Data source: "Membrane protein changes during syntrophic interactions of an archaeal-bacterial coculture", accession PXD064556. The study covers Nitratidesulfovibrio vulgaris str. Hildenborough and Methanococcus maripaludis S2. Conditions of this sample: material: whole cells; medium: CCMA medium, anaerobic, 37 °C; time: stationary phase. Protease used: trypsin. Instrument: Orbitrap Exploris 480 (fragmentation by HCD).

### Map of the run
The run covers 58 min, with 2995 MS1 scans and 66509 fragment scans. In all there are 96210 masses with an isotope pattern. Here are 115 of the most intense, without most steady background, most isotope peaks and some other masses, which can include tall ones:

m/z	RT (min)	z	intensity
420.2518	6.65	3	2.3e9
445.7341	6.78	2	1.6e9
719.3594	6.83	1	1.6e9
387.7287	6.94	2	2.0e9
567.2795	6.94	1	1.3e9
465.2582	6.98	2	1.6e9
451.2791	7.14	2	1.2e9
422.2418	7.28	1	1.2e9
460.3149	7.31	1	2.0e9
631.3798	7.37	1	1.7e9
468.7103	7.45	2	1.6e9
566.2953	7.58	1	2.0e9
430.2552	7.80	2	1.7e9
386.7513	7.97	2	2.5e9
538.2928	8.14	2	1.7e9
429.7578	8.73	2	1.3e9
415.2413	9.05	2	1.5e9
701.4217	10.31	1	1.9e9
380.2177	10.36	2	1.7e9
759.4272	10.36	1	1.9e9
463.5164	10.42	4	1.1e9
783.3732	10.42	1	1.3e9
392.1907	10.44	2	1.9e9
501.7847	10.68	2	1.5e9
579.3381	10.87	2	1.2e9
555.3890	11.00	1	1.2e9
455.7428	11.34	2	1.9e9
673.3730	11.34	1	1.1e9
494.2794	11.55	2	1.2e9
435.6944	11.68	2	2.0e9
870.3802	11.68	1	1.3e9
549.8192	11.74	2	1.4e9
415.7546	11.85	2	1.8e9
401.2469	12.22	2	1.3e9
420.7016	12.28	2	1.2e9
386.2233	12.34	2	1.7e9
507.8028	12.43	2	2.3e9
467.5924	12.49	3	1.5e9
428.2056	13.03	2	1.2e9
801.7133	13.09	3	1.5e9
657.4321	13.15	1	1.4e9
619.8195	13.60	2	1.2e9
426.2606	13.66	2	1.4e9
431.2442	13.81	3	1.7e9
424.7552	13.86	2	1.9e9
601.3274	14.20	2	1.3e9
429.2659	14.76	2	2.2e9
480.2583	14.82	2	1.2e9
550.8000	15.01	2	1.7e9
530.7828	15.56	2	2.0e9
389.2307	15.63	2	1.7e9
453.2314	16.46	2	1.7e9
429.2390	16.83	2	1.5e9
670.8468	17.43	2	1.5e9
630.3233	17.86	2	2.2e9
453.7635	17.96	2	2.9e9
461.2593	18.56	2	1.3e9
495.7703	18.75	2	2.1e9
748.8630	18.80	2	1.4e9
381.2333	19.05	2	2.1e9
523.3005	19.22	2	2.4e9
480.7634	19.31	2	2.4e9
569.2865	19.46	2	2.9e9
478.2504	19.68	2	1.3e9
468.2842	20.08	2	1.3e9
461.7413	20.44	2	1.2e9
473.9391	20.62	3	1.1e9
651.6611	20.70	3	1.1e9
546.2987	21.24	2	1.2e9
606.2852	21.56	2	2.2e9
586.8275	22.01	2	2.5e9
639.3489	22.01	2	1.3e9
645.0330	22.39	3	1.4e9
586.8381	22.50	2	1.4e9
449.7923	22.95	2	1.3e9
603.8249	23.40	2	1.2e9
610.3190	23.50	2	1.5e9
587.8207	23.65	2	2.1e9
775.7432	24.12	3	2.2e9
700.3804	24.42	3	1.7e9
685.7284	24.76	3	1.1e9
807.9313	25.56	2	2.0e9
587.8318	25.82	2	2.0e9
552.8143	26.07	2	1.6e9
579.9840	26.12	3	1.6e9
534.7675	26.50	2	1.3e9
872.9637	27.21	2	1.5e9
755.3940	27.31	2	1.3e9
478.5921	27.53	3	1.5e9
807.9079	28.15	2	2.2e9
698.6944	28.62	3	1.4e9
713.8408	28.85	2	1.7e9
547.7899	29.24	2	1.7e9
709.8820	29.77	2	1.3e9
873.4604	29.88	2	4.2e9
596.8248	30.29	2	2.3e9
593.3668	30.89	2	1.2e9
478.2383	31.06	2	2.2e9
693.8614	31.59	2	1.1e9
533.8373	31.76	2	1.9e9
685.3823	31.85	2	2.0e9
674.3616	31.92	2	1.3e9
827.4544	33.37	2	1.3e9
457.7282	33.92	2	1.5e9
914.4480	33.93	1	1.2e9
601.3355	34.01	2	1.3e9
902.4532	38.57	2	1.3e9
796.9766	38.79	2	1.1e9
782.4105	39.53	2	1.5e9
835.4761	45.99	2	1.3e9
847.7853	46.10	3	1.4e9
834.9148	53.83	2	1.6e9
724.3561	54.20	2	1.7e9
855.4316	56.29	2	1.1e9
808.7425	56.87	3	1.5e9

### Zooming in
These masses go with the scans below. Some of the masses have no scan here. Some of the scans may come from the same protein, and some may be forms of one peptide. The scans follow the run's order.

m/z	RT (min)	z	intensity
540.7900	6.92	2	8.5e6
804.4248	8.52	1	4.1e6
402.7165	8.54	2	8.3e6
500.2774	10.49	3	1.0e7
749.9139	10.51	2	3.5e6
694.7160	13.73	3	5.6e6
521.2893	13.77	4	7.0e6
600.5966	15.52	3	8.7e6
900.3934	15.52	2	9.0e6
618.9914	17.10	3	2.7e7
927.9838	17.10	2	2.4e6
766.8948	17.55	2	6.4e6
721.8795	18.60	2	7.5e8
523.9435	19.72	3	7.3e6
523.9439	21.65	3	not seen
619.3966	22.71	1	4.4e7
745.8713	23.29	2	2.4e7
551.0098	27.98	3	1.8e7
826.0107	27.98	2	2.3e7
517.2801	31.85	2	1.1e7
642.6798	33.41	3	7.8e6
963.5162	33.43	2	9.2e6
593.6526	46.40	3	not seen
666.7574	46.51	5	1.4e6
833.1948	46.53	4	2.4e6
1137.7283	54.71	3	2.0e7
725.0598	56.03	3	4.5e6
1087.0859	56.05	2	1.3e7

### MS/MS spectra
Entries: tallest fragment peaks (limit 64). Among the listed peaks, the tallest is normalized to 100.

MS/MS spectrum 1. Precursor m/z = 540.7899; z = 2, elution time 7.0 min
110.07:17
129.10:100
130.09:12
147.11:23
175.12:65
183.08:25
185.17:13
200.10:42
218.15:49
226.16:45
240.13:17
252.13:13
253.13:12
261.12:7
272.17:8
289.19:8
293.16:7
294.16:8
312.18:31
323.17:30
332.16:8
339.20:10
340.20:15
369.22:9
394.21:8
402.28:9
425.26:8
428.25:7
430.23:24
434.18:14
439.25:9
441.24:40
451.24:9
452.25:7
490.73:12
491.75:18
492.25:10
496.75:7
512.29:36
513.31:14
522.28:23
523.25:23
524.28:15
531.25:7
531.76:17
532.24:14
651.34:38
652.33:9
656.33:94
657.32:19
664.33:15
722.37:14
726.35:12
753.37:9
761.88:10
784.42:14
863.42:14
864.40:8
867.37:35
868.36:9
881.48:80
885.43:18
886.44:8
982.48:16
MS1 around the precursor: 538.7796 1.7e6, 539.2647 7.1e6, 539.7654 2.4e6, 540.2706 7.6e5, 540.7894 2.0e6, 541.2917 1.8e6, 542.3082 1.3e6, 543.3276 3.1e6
Match: AQPKPEPDAK - 99%
Ions assigned:
129.10 y1-H2O
130.09 y1-NH3
147.11 y1
183.08 b2-NH3
200.10 b2
218.15 y2
430.23 y4
441.24 y8++
656.33 y6
664.33 internal PKPEPD
784.42 y7
863.42 b8
881.48 y8

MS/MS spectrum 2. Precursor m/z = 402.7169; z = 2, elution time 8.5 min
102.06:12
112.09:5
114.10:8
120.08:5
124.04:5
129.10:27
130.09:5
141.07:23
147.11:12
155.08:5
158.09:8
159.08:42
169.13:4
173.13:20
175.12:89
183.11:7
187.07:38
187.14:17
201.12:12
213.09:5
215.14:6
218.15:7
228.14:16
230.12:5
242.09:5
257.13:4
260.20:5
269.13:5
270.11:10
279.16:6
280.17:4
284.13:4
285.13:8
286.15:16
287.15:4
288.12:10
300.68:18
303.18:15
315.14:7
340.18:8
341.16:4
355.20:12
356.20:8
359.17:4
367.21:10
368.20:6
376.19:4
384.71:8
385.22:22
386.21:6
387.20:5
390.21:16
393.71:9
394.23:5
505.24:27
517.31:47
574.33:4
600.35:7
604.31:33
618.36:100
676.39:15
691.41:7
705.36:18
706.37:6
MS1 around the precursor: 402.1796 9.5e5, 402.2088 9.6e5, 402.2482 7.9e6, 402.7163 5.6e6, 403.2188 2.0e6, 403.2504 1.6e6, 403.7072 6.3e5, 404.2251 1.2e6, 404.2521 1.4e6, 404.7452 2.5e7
Match: VTVDASGR - 85% / anything else - 15%
Ions assigned:
112.09 imm R-NH3
158.09 y1-NH3
173.13 a2
175.12 y1
183.11 b2-H2O
201.12 b2
390.21 y4
393.71 precursor-H2O++
505.24 y5
604.31 y6
705.36 y7

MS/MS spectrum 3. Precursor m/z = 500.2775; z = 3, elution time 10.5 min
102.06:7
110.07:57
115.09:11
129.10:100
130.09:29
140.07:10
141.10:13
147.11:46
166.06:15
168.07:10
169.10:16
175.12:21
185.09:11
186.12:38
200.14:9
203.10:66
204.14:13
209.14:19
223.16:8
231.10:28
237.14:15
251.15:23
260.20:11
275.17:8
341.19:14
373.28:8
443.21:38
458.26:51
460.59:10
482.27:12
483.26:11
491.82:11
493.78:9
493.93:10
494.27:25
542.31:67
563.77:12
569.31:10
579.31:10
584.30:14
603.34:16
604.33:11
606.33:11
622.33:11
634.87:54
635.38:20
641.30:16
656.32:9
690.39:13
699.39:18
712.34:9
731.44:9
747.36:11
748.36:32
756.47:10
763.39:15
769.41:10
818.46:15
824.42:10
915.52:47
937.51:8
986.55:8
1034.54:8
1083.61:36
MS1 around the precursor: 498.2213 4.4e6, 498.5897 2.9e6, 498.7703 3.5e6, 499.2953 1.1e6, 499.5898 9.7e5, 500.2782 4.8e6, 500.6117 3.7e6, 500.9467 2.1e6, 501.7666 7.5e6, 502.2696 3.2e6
Match: TEGKPAPSKDDILK - 99%
Ions assigned:
102.06 imm E
129.10 y1-H2O
130.09 y1-NH3
141.10 internal PA-CO
147.11 y1
169.10 internal PA
185.09 internal PS
186.12 internal GK
203.10 a2
231.10 b2
260.20 y2
373.28 y3
458.26 y8++
493.78 y9++
494.27 precursor-H2O+++
542.31 y10++
563.77 b11++
584.30 b6
603.34 y5
634.87 y12++
656.32 internal PSKDDI
690.39 y13-H2O++
699.39 y13++
731.44 y6
818.46 y7
915.52 y8
986.55 y9
1083.61 y10

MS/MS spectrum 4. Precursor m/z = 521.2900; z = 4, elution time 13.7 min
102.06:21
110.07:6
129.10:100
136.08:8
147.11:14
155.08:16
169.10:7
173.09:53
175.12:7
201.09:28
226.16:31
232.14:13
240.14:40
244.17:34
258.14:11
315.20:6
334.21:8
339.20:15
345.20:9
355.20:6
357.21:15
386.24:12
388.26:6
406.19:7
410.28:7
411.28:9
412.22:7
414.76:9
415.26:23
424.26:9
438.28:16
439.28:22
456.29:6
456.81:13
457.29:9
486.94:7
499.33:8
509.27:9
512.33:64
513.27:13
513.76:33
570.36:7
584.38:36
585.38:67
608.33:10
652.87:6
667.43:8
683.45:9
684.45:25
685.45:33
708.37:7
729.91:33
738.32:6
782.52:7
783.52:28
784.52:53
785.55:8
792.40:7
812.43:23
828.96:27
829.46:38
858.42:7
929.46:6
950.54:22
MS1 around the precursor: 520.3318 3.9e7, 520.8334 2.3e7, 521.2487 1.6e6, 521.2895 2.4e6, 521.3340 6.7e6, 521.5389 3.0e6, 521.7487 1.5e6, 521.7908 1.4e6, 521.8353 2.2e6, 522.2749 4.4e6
Match: AEPKPTPGPEKPDAPAIAAPK - 99%
Ions assigned:
102.06 imm E
129.10 y1-H2O
147.11 y1
173.09 a2
201.09 b2
226.16 y2-H2O
240.14 internal APA
244.17 y2
315.20 y3
334.21 y7++
355.20 internal EPK
386.24 y4
412.22 internal GPEK
486.94 y15+++
499.33 y5
509.27 internal PGPEK
570.36 y6
652.87 y13++
708.37 b14++
729.91 y15++
828.96 y17++
829.46 y17++ isotope
950.54 y10
Probably mixed in: EKVVPVLQK/2 at m/z 520.33, with b2 258.14, b3 357.21, y3 388.26, b4 456.29, y5 584.38, y6 683.45

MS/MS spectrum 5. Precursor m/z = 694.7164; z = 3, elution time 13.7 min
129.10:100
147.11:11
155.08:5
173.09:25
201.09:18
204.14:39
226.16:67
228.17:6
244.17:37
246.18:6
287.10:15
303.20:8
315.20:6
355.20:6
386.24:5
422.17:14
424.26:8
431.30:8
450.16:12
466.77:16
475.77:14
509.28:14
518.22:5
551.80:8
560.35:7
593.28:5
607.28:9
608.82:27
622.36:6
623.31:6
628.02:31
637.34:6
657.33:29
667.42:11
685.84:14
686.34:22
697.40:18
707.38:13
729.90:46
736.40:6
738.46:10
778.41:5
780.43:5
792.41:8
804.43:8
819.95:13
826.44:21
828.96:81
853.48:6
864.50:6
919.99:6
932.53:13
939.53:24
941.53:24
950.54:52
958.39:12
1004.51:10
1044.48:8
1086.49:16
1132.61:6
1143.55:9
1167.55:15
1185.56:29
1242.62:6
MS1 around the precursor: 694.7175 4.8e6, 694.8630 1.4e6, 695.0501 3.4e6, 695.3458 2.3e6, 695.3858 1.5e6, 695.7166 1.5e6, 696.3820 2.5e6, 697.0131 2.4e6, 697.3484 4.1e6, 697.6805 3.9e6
Same neutral mass as scan 4, at another charge and at about the same time. The peaks in common include scan 4's b2, y1, y2, y3, y4, y10, y15++ and y17++.
Match: AEPKPTPGPEKPDAPAIAAPK - 99%
Ions assigned:
129.10 y1-H2O
147.11 y1
173.09 a2
201.09 b2
226.16 y2-H2O
244.17 y2
315.20 y3
355.20 internal EPK
386.24 y4
424.26 internal PKPT
466.77 y10-H2O++
475.77 y10++
509.28 internal PGPEK
628.02 y19+++
667.42 y7
729.90 y15++
738.46 y8
778.41 b8
780.43 y16++
792.41 b16++
819.95 y17-H2O++
828.96 y17++
853.48 y9
919.99 b19++
932.53 y10-H2O
941.53 y19++
950.54 y10
1004.51 b10
1132.61 b11

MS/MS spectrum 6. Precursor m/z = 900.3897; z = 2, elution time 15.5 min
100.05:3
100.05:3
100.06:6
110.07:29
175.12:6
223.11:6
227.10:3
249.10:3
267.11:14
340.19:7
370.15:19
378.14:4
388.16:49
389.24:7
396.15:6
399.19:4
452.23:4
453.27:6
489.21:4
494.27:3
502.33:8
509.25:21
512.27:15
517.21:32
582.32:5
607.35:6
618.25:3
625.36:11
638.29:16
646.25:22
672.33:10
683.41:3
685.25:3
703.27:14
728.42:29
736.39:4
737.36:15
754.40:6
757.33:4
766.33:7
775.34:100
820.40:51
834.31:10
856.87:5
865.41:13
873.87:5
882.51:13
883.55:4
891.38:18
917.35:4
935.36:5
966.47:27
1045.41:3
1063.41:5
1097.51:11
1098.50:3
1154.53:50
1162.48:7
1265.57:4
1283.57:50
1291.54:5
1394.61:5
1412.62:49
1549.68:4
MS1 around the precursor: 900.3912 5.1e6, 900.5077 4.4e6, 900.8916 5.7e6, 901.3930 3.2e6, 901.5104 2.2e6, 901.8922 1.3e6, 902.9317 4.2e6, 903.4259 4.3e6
Match: SYHEEGMTQVEGGGYR - 99%
Ions assigned:
110.07 imm H
175.12 y1
223.11 a2
249.10 internal HE-H2O
267.11 internal HE
370.15 b3-H2O
388.16 b3
396.15 internal HEE
452.23 y4
489.21 a4
509.25 y5
517.21 b4
618.25 a5
638.29 y6
646.25 b5
685.25 b6-H2O
703.27 b6
737.36 y7
766.33 y14-H2O++
775.34 y14++
834.31 b7
856.87 y15++
865.41 y8
891.38 precursor-H2O++
917.35 b8-H2O
935.36 b8
966.47 y9
1045.41 b9-H2O
1063.41 b9
1097.51 y10
1154.53 y11
1162.48 b10
1265.57 y12-H2O
1283.57 y12
1291.54 b11
1394.61 y13-H2O
1412.62 y13
1549.68 y14

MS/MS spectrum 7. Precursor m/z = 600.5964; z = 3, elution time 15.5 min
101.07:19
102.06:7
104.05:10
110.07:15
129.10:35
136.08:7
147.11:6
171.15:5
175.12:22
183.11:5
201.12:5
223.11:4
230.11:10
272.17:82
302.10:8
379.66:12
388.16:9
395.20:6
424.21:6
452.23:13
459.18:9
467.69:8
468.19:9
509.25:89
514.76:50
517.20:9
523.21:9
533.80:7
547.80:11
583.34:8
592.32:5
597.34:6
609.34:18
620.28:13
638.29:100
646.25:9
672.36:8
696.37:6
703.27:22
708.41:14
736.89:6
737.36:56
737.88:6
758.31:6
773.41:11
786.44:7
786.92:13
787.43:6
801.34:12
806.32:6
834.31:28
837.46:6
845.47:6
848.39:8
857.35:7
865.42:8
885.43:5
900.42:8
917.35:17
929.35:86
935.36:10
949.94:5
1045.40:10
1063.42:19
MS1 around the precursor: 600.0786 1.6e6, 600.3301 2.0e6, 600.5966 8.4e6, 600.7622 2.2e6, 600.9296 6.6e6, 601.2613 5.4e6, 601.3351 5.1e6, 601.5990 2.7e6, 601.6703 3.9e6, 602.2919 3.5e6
The same neutral mass as scan 6, at another charge and at about the same time. Recurring here: that scan's b8, b9, y1, y4, y5, y6, y7 and y8.
Match: SYHEEGMTQVEGGGYR - 99%
Ions assigned:
101.07 imm Q
102.06 imm E
104.05 imm M
110.07 imm H
136.08 imm Y
175.12 y1
223.11 a2
230.11 internal TQ
388.16 b3
395.20 y3
424.21 y8-H2O++
452.23 y4
459.18 b8-H2O++
468.19 b8++
509.25 y5
517.20 b4
523.21 b9-H2O++
620.28 y6-H2O
638.29 y6
646.25 b5
703.27 b6
737.36 y7
806.32 a7
834.31 b7
848.39 y8-NH3
865.42 y8
917.35 b8-H2O
935.36 b8
1045.40 b9-H2O
1063.42 b9

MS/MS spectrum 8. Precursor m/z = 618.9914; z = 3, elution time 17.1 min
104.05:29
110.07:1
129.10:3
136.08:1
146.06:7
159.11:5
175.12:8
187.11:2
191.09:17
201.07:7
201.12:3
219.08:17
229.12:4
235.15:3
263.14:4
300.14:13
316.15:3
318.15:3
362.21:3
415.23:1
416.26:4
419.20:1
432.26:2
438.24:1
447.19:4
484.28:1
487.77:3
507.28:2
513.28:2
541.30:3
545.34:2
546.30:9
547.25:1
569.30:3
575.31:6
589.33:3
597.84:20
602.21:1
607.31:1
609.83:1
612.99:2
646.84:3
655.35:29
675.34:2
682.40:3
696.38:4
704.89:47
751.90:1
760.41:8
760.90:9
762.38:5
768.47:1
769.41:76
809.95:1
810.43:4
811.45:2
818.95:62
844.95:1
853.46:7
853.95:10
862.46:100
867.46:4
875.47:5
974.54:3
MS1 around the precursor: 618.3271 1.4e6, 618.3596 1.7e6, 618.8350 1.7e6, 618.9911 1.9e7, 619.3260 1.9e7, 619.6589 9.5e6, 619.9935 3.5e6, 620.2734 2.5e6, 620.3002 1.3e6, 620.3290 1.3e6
Match: MSVEVDLNREHLKER - 99%
Ions assigned:
104.05 imm M
110.07 imm H
159.11 internal SV-CO
175.12 y1
187.11 internal SV
191.09 a2
201.07 b2-H2O
201.12 internal VE-CO
219.08 b2
229.12 internal VE
300.14 b3-H2O
316.15 internal SVE
318.15 b3
415.23 y3-NH3
419.20 a4
432.26 y3
447.19 b4
484.28 y7++
513.28 y12+++
541.30 y8++
545.34 y4
546.30 y13+++
575.31 y14+++
589.33 y9-NH3++
597.84 y9++
612.99 precursor-H2O+++
646.84 y10-NH3++
655.35 y10++
682.40 y5
696.38 y11-NH3++
704.89 y11++
760.41 y12-H2O++
760.90 y12-NH3++
769.41 y12++
810.43 y13-NH3++
811.45 y6
818.95 y13++
853.46 y14-H2O++
853.95 y14-NH3++
862.46 y14++

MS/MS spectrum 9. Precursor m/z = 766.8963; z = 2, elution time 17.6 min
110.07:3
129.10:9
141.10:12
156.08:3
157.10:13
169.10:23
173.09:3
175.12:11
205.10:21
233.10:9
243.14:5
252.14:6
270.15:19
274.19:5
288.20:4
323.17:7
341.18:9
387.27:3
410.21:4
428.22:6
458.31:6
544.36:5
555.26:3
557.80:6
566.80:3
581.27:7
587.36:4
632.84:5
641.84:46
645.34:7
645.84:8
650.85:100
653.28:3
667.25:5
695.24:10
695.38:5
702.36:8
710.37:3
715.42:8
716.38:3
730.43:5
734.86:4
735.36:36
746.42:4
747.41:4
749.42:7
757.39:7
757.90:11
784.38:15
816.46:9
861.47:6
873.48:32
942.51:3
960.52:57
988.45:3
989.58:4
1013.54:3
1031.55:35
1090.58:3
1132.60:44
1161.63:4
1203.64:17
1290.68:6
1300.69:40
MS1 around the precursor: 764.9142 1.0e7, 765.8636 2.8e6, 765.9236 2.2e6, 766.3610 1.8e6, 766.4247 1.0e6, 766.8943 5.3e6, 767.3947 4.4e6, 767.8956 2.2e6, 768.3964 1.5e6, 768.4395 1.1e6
Match: TMPATASGTQEAIVR - 99%
Ions assigned:
141.10 internal PA-CO
169.10 internal PA
173.09 internal AT
175.12 y1
205.10 a2
233.10 b2
252.14 internal PAT-H2O
270.15 internal PAT
274.19 y2
341.18 internal PATA
387.27 y3
428.22 internal PATAS
458.31 y4
555.26 b6-H2O
557.80 y11-H2O++
566.80 y11++
587.36 y5
641.84 y13-H2O++
650.85 y13++
715.42 y6
757.90 precursor-H2O++
816.46 y7
873.48 y8
942.51 y9-H2O
960.52 y9
1013.54 y10-H2O
1031.55 y10
1132.60 y11
1203.64 y12
1300.69 y13

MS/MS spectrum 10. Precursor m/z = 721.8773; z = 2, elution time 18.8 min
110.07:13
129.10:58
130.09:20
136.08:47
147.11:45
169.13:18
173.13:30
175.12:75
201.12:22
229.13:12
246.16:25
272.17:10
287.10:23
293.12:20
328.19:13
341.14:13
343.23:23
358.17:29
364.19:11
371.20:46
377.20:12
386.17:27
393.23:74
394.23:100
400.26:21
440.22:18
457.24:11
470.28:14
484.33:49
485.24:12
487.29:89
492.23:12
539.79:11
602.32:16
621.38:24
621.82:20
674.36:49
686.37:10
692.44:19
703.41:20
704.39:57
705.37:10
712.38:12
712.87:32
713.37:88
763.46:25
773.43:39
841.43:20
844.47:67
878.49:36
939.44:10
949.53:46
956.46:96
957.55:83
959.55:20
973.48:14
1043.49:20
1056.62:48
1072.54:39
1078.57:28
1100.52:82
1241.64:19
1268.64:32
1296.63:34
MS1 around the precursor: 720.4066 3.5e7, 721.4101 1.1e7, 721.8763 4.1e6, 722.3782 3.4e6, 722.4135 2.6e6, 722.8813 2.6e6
Match: RVDVGWQDSGPVK - 99%
Ions assigned:
129.10 y1-H2O
130.09 y1-NH3
147.11 y1
343.23 y3
371.20 b3
400.26 y4
470.28 b4
487.29 y5
602.32 y6
712.87 precursor-H2O++
713.37 b6
841.43 b7
939.44 b8-NH3
956.46 b8
973.48 y9
1043.49 b9
1072.54 y10
1100.52 b10
1268.64 y12-H2O
1296.63 b12
Probably mixed in: SLYEADAAHPIVR/2 at m/z 721.38, with y1 175.12, b2 201.12, b3 364.19, y4 484.33, y5 621.38, y7 763.46, y8 878.49, y9 949.53, y10 1078.57

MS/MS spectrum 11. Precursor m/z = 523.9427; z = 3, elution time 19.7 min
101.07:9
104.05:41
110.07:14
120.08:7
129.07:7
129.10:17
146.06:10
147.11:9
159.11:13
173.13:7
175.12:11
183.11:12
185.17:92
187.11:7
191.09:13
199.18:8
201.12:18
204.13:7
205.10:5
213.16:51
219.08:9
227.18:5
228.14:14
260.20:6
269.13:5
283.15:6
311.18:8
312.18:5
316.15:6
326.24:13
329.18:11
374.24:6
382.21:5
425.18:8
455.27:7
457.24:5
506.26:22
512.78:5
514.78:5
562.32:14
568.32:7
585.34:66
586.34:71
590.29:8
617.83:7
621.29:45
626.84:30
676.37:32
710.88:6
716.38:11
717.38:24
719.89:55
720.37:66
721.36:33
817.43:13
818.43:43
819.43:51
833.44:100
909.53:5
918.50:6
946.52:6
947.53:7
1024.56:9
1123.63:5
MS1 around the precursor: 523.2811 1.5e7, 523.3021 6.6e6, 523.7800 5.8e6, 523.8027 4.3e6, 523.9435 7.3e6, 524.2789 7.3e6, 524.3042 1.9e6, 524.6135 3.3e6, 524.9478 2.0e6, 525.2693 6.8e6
Relative to scan 8, this peptide measures about 285.15 Da lighter. The peaks in common include scan 8's b2. Moved by the same mass, divided by the ion's charge: scan 8's y3 to 147.11 (y1 here), y4 to 260.20 (y2 here), y9++ to 455.27 (y7++ here), y10++ to 512.78 (y8++ here), y11++ to 562.32 (y9++ here).
Match: MSVEVDLNREHLK - 99%
Ions assigned:
104.05 imm M
110.07 imm H
129.10 y1-H2O
147.11 y1
191.09 a2
219.08 b2
260.20 y2
316.15 internal SVE
455.27 y7++
512.78 y8++
562.32 y9++
617.83 y10-H2O++
626.84 y10++
676.37 y11++
710.88 y12-H2O++
719.89 y12++
909.53 y7
1024.56 y8
1123.63 y9
Probably mixed in: GAVTMPNGLGK/2 at m/z 522.78, with b2 129.07, y2 204.13, b3 228.14, b4 329.18, y4 374.24, y6 585.34, y7 716.38, y8 817.43

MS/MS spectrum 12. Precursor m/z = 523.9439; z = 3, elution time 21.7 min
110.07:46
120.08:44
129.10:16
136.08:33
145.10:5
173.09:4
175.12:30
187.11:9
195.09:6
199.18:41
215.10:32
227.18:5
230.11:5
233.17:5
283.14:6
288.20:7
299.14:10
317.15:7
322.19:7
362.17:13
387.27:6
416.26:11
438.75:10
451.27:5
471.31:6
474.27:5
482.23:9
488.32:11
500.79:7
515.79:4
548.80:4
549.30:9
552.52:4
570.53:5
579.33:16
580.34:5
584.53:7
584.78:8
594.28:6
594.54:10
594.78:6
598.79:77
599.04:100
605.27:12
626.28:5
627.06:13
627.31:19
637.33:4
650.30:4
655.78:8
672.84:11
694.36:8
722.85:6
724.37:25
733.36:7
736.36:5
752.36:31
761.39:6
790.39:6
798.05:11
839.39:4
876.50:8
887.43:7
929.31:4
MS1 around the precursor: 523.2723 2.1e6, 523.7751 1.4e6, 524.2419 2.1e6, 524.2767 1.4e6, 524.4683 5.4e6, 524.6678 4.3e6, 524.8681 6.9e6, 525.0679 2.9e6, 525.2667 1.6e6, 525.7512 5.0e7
Match: TQMLPPPPKEEFR - 55% / VPLDEKYGSEYIR picked at isotope +1 - 15% / anything else - 30%
Ions assigned (top candidate):
120.08 imm F
175.12 y1
230.11 b2
322.19 y2
548.80 y9++

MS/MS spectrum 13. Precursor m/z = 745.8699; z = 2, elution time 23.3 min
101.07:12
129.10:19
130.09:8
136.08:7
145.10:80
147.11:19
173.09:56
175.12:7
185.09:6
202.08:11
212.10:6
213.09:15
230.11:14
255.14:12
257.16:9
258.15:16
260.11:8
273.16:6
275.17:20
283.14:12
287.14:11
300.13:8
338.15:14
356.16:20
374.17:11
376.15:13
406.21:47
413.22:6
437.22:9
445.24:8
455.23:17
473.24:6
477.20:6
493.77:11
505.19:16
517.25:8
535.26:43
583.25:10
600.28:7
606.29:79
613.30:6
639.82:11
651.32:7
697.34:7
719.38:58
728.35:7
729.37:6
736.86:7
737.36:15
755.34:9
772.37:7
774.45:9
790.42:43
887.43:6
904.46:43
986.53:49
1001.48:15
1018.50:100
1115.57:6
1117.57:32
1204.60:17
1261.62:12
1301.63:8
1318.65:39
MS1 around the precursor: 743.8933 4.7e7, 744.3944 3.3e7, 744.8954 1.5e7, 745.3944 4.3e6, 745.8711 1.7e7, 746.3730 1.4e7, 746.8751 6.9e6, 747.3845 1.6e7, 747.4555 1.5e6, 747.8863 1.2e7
Match: TAGGSVNNALAEMQK - 99%
Ions assigned:
101.07 imm Q
129.10 y1-H2O
130.09 y1-NH3
145.10 a2
147.11 y1
173.09 b2
202.08 internal GGS
212.10 b3-H2O
230.11 b3
257.16 y2-H2O
258.15 y2-NH3
260.11 internal MQ
275.17 y2
287.14 b4
300.13 internal NNA
356.16 b5-H2O
374.17 b5
406.21 y3
413.22 internal NNAL
445.24 a6
455.23 b6-H2O
473.24 b6
517.25 y4-H2O
535.26 y4
606.29 y5
651.32 y13-NH3++
719.38 y6
736.86 precursor-H2O++
737.36 precursor-NH3++
755.34 b9-NH3
772.37 b9
790.42 y7
887.43 y8-NH3
904.46 y8
1001.48 y9-NH3
1018.50 y9
1117.57 y10
1204.60 y11
1261.62 y12
1301.63 y13-NH3
1318.65 y13

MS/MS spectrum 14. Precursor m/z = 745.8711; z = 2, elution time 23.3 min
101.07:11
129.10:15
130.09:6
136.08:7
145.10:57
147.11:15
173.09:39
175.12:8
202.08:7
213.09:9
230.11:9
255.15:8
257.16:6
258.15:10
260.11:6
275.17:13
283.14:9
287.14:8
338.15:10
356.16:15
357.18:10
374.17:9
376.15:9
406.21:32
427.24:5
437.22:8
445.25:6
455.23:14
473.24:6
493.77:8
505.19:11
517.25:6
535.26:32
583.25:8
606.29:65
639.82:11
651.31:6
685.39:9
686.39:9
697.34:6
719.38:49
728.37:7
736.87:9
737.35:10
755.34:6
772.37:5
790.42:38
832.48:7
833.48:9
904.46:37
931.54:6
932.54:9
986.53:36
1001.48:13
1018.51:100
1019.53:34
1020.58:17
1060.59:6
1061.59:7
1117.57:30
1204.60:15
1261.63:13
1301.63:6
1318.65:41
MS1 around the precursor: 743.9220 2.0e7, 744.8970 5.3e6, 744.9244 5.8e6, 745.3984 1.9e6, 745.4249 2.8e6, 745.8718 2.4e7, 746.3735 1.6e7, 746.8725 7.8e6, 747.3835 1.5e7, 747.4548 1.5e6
The same precursor as scan 13 and at about the same time. The peaks in common include scan 13's y6, y7, y8, y9, y10, y11, y12 and y13.
Match: TAGGSVNNALAEMQK - 99%
Ions assigned:
101.07 imm Q
129.10 y1-H2O
130.09 y1-NH3
145.10 a2
147.11 y1
173.09 b2
202.08 internal GGS
230.11 b3
257.16 y2-H2O
258.15 y2-NH3
260.11 internal MQ
275.17 y2
287.14 b4
356.16 b5-H2O
374.17 b5
406.21 y3
445.25 a6
455.23 b6-H2O
473.24 b6
517.25 y4-H2O
535.26 y4
606.29 y5
651.31 y13-NH3++
719.38 y6
736.87 precursor-H2O++
737.35 precursor-NH3++
755.34 b9-NH3
772.37 b9
790.42 y7
904.46 y8
1001.48 y9-NH3
1018.51 y9
1117.57 y10
1204.60 y11
1261.63 y12
1301.63 y13-NH3
1318.65 y13

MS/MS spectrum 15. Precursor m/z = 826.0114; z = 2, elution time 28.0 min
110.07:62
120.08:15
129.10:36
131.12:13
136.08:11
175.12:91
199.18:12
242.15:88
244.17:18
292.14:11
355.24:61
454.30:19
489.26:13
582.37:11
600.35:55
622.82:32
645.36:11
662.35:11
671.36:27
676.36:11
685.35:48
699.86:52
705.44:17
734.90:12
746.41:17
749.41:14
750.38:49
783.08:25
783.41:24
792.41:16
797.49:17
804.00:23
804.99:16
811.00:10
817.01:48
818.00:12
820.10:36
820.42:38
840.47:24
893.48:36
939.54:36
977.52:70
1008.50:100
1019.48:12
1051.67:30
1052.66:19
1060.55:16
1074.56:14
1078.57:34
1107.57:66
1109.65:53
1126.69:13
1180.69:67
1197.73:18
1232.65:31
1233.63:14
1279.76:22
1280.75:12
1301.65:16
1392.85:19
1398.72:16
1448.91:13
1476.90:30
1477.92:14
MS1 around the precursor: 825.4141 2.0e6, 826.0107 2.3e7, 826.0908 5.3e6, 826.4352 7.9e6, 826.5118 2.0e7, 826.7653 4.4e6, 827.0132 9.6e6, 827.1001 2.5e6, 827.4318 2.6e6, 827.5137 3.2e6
Match: LQLVAGIVTRPGASLR - 90%
Ions assigned:
175.12 y1
242.15 b2
355.24 b3
454.30 b4
582.37 b6
600.35 y6
705.44 y14++
840.47 y8-NH3
939.54 y9-NH3
1051.67 b10
1109.65 y11-NH3
1126.69 y11
1180.69 y12-NH3
1279.76 y13-NH3
1392.85 y14-NH3
1448.91 a15
1476.90 b15
Probably mixed in: EHRVNIIDTPGHVDFTIEVER/3 at m/z 826.10, with y5 645.36, y6 746.41, b6 749.41, y7 893.48, b8 977.52, y8 1008.50, b9 1078.57, y9 1107.57, b11 1232.65, y11 1301.65, y12 1398.72

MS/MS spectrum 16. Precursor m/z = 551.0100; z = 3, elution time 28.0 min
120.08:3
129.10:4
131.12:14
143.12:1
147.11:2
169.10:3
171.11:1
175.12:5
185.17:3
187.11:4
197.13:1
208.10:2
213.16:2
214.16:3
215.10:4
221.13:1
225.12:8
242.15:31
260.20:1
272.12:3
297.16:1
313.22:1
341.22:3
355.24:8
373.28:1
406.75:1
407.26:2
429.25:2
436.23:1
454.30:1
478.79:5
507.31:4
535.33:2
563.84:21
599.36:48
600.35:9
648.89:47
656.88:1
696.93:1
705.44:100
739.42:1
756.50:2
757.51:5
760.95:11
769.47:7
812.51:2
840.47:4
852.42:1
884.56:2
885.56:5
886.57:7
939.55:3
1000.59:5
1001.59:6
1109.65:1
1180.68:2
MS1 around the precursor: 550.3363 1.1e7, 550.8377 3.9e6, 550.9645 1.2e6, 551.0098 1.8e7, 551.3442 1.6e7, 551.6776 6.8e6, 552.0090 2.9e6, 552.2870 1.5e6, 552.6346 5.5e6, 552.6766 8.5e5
The same neutral mass as scan 15, at another charge and at about the same time. The peaks in common include scan 15's b2, b3, b4, y1, y6 and y14++.
Match: LQLVAGIVTRPGASLR - 99%
Ions assigned:
143.12 internal VA-CO
171.11 internal VA
175.12 y1
185.17 internal LV-CO
213.16 internal LV
214.16 a2
225.12 b2-NH3
242.15 b2
341.22 internal QLV
355.24 b3
429.25 y8++
454.30 b4
478.79 y9++
535.33 y10++
563.84 y11++
599.36 y12++
600.35 y6
648.89 y13++
696.93 y14-NH3++
705.44 y14++
739.42 y7-NH3
760.95 y15-NH3++
769.47 y15++
840.47 y8-NH3
939.55 y9-NH3
1109.65 y11-NH3
1180.68 y12-NH3
Probably mixed in: VDGAGNLVLLK/2 at m/z 549.83, with y1 147.11, b2 215.10, y2 260.20, b3 272.12, y3 373.28, y7 756.50, y9 884.56

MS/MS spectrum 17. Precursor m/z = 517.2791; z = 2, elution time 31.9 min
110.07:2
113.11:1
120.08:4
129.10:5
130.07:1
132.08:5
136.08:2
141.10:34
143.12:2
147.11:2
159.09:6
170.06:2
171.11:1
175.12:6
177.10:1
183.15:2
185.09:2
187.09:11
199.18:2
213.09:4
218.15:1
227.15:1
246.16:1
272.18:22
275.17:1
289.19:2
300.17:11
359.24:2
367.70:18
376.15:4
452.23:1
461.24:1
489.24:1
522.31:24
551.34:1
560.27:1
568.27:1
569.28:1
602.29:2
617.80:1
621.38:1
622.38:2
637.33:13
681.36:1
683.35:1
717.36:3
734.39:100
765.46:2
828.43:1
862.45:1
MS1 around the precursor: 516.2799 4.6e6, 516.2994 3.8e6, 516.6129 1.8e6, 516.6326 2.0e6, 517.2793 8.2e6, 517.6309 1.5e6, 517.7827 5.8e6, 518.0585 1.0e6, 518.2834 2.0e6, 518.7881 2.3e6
Match: LWPDYLAR - 99%
Ions assigned:
136.08 imm Y
159.09 imm W
175.12 y1
185.09 internal PD-CO
213.09 internal PD
246.16 y2
272.18 a2
300.17 b2
359.24 y3
367.70 y6++
376.15 internal PDY
452.23 y7-NH3++
489.24 internal PDYL
522.31 y4
560.27 internal PDYLA
637.33 y5
717.36 y6-NH3
734.39 y6

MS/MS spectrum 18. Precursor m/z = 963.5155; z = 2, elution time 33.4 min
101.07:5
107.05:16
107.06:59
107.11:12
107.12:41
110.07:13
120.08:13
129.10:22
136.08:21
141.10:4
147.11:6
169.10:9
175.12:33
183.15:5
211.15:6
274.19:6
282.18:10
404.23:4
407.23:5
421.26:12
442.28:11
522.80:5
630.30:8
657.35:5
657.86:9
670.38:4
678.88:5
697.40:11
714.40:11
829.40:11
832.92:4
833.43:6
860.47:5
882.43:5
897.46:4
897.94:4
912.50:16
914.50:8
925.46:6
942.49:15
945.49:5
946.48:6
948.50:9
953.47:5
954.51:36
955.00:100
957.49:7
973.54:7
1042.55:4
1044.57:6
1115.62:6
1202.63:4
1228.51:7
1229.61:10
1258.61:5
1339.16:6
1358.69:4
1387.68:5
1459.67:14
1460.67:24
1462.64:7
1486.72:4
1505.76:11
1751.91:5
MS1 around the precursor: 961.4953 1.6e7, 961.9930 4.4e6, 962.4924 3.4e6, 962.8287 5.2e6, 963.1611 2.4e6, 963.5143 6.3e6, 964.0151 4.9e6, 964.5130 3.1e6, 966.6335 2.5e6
Match: RVALQEYLAASSSEFVR - 99%
Ions assigned:
101.07 imm Q
120.08 imm F
136.08 imm Y
175.12 y1
274.19 y2
404.23 y3-NH3
421.26 y3
522.80 b9++
697.40 b6
860.47 b7
882.43 y8
953.47 y9
954.51 precursor-H2O++
955.00 precursor-NH3++
973.54 b8
1044.57 b9
1115.62 b10
1229.61 y11
1486.72 y13
1505.76 b14
1751.91 b16

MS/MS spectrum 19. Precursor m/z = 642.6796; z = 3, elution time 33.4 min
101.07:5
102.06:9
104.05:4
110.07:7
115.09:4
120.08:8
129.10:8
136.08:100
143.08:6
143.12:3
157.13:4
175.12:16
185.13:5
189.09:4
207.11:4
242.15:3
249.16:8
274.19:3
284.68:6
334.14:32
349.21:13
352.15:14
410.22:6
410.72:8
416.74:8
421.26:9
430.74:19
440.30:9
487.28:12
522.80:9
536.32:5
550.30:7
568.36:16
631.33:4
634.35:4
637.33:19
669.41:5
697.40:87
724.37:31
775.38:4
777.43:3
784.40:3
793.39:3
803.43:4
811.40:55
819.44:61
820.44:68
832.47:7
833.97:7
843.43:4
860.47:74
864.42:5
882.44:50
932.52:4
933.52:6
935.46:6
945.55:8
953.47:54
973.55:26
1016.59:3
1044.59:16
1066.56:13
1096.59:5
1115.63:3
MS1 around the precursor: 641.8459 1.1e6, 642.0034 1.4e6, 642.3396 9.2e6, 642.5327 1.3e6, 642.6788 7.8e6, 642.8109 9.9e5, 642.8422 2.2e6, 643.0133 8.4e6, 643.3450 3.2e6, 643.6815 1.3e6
The same neutral mass as scan 18, at another charge and at about the same time. The peaks in common include that scan's b9, b9++, b10, y1, y2, y3, y8 and y9.
Match: RVALQEYLAASSSEFVR - 99%
Ions assigned:
101.07 imm Q
102.06 imm E
115.09 internal AA-CO
120.08 imm F
136.08 imm Y
143.08 internal AA
157.13 internal AL-CO
175.12 y1
185.13 internal AL
242.15 internal LQ
274.19 y2
284.68 b5++
349.21 b6++
421.26 y3
430.74 b7++
440.30 b4
487.28 b8++
522.80 b9++
550.30 y4
568.36 b5
637.33 y5
669.41 a6
697.40 b6
724.37 y6
793.39 y7-H2O
811.40 y7
832.47 a7
843.43 b7-NH3
860.47 b7
864.42 y8-H2O
882.44 y8
935.46 y9-H2O
945.55 a8
953.47 y9
973.55 b8
1016.59 a9
1044.59 b9
1066.56 y10
1115.63 b10
Probably mixed in: STYIPADIFTR/2 at m/z 642.34, with b2 189.09, b3 352.15, y4 536.32, y7 819.44, y8 932.52

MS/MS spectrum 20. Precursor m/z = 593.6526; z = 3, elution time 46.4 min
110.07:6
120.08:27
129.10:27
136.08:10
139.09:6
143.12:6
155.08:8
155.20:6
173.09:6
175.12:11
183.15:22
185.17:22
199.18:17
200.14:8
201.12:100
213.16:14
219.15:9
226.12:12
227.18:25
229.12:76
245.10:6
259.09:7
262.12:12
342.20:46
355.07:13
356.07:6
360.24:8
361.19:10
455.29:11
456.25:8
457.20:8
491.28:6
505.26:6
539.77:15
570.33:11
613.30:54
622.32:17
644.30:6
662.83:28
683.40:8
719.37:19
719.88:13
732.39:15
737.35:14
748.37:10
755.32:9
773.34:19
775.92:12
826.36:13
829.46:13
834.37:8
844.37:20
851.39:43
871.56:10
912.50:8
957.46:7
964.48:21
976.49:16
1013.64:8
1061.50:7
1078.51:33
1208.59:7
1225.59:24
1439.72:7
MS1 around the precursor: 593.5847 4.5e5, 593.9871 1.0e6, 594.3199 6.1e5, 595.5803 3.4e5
Match: DLLLVFNLNDMMGKR - 99%
Ions assigned:
120.08 imm F
175.12 y1
185.17 internal LV-CO
199.18 internal LL-CO
201.12 a2
213.16 internal LV
227.18 internal LL
229.12 b2
262.12 internal FN
342.20 b3
360.24 y3
361.19 internal VFN
455.29 b4
491.28 y4
539.77 y9++
613.30 y10++
622.32 y5
662.83 y11++
719.37 y12++
737.35 y6
775.92 y13++
834.37 y7-NH3
851.39 y7
964.48 y8
1061.50 y9-NH3
1078.51 y9
1225.59 y10

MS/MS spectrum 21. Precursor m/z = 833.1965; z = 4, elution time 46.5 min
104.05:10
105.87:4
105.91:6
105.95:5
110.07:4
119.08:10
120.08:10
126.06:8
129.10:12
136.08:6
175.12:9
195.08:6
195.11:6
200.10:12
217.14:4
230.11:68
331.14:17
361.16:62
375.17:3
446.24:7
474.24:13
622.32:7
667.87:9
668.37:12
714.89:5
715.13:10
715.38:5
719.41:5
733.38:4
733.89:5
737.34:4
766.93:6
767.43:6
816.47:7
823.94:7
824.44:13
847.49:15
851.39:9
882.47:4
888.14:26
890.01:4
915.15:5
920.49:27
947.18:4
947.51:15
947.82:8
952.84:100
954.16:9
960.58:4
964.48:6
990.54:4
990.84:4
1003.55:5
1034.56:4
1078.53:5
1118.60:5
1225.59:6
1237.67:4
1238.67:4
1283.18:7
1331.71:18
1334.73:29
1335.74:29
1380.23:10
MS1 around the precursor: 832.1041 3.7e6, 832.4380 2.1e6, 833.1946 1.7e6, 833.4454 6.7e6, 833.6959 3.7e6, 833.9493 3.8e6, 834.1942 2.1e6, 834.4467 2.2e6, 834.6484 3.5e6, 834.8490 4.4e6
Compared with scan 20, the neutral mass is about 1550.82 Da heavier. Shared peaks include that scan's y1, y5, y6, y7, y8, y9 and y10.
Match: TQMLPPPPKEEFRDLLLVFNLNDMMGKR - 90%
Ions assigned:
104.05 imm M
120.08 imm F
175.12 y1
195.11 internal PP
230.11 b2
361.16 b3
446.24 a4
474.24 b4
622.32 y5
737.34 y6
823.94 y14-NH3++
824.44 y14-NH3++ isotope
851.39 y7
888.14 y22+++
920.49 y23+++
947.18 b24+++
952.84 y24+++
964.48 y8
990.54 b9
990.84 b25+++
1003.55 b17++
1078.53 y9
1225.59 y10
1283.18 y21++
1331.71 y22++
1380.23 y23++

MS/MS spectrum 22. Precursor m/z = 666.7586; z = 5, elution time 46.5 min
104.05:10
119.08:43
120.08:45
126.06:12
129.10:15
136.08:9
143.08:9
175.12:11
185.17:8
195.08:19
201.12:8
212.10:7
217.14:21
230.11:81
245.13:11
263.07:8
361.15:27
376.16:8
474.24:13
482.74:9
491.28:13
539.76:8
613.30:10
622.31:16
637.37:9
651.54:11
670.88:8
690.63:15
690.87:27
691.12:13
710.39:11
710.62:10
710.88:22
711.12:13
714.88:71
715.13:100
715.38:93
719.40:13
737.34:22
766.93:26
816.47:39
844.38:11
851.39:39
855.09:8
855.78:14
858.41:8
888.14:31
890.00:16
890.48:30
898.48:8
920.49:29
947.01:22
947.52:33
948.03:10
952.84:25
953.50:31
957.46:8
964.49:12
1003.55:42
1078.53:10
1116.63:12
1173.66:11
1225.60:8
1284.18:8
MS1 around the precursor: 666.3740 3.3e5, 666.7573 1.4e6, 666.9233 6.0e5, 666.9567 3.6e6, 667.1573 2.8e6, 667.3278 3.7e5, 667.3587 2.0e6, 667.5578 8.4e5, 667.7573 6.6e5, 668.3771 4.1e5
Same neutral mass as scan 21, at another charge and at about the same time. Recurring here: that scan's y6, y7, y8, y9, y10, y22+++, y23+++ and y24+++.
Match: TQMLPPPPKEEFRDLLLVFNLNDMMGKR - 90%
Ions assigned:
104.05 imm M
120.08 imm F
175.12 y1
212.10 b2-H2O
230.11 b2
361.15 b3
474.24 b4
482.74 y8++
491.28 y4
539.76 y9++
613.30 y10++
622.31 y5
737.34 y6
851.39 y7
855.78 y21+++
888.14 y22+++
890.48 b15++
920.49 y23+++
947.01 b16++
947.52 b16++ isotope
952.84 y24+++
964.49 y8
1003.55 b17++
1078.53 y9
1225.60 y10

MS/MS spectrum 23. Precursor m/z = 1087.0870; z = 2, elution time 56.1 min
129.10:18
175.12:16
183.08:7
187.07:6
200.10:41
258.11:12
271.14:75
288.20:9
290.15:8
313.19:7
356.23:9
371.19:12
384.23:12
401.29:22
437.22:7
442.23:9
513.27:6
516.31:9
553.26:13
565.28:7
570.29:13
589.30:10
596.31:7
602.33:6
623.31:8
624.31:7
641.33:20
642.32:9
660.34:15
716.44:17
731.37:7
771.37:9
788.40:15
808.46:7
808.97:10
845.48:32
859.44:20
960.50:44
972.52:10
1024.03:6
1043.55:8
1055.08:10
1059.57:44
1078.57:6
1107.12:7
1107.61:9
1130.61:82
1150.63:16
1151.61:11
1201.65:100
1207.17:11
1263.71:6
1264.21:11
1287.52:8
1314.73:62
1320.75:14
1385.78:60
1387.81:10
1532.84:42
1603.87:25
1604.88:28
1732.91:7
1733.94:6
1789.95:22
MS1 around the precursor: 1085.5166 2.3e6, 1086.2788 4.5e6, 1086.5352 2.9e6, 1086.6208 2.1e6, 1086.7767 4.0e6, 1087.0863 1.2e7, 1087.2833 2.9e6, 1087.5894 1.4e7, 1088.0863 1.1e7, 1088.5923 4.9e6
Match: AQALGEAFALAAVDESLDILR - 99%
Ions assigned:
175.12 y1
183.08 b2-NH3
187.07 internal GE
200.10 b2
258.11 internal GEA
271.14 b3
288.20 y2
290.15 internal AFA
313.19 internal QAL
356.23 a4
371.19 internal ALGE
384.23 b4
401.29 y3
516.31 y4
553.26 b6-NH3
570.29 b6
623.31 b7-H2O
624.31 b7-NH3
641.33 b7
716.44 y6
771.37 b8-NH3
788.40 b8
845.48 y7
859.44 b9
960.50 y8
972.52 b10
1043.55 b11
1059.57 y9
1078.57 precursor-NH3++
1130.61 y10
1201.65 y11
1314.73 y12
1385.78 y13
1532.84 y14
1603.87 y15
1604.88 y15 isotope
1732.91 y16
1789.95 y17

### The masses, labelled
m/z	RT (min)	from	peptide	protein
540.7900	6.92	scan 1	AQPKPEPDAK	TonB protein, putative (Q726K6)
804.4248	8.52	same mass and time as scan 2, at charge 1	VTVDASGR	TonB protein, putative (Q726K6)
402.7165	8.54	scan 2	VTVDASGR	TonB protein, putative (Q726K6)
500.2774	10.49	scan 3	TEGKPAPSKDDILK	TonB protein, putative (Q726K6)
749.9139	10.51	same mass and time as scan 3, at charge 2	TEGKPAPSKDDILK	TonB protein, putative (Q726K6)
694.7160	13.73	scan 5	AEPKPTPGPEKPDAPAIAAPK	TonB protein, putative (Q726K6)
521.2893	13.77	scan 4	AEPKPTPGPEKPDAPAIAAPK	TonB protein, putative (Q726K6)
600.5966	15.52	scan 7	SYHEEGMTQVEGGGYR	Lipoprotein, putative (Q72CB7)
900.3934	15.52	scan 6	SYHEEGMTQVEGGGYR	Lipoprotein, putative (Q72CB7)
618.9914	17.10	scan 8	MSVEVDLNREHLKER	Lipoprotein, putative (Q72CB7)
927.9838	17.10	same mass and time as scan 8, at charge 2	MSVEVDLNREHLKER	Lipoprotein, putative (Q72CB7)
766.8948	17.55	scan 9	TMPATASGTQEAIVR	Lipoprotein, putative (Q72CB7)
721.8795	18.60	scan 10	RVDVGWQDSGPVK	Lipoprotein, putative (Q72CB7)
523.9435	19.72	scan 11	MSVEVDLNREHLK	Lipoprotein, putative (Q72CB7)
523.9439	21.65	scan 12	TQMLPPPPKEEFR (uncertain)	TonB protein, putative (Q726K6), if the peptide is right
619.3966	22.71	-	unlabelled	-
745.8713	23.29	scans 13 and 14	TAGGSVNNALAEMQK	TonB protein, putative (Q726K6)
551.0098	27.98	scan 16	LQLVAGIVTRPGASLR	Lipoprotein, putative (Q72CB7)
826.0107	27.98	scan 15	LQLVAGIVTRPGASLR	Lipoprotein, putative (Q72CB7)
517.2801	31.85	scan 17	LWPDYLAR	Lipoprotein, putative (Q72CB7)
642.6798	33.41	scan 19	RVALQEYLAASSSEFVR	Lipoprotein, putative (Q72CB7)
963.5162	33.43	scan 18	RVALQEYLAASSSEFVR	Lipoprotein, putative (Q72CB7)
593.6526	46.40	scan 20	DLLLVFNLNDMMGKR	TonB protein, putative (Q726K6)
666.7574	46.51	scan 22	TQMLPPPPKEEFRDLLLVFNLNDMMGKR	TonB protein, putative (Q726K6)
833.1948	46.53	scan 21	TQMLPPPPKEEFRDLLLVFNLNDMMGKR	TonB protein, putative (Q726K6)
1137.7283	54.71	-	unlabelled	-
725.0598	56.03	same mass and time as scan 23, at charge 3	AQALGEAFALAAVDESLDILR	Lipoprotein, putative (Q72CB7)
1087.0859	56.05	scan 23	AQALGEAFALAAVDESLDILR	Lipoprotein, putative (Q72CB7)

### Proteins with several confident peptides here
- Scans 1, 2, 3, 4, 5, 13, 14, 20, 21 and 22: 7 peptides of TonB protein, putative (DVU_3101, Q726K6, Nitratidesulfovibrio vulgaris). These scans cover residues 67-87, 124-133, 173-186, 212-226, 281-288 and 314-341 of its 341 residues. Scan 12 may belong here too.
- Scans 6, 7, 8, 9, 10, 11, 15, 16, 17, 18, 19 and 23: 9 peptides of Lipoprotein, putative (DVU_1366, Q72CB7, Nitratidesulfovibrio vulgaris). These scans cover residues 32-44, 47-67, 75-122, 155-170, 205-212 and 214-228 of its 301 residues.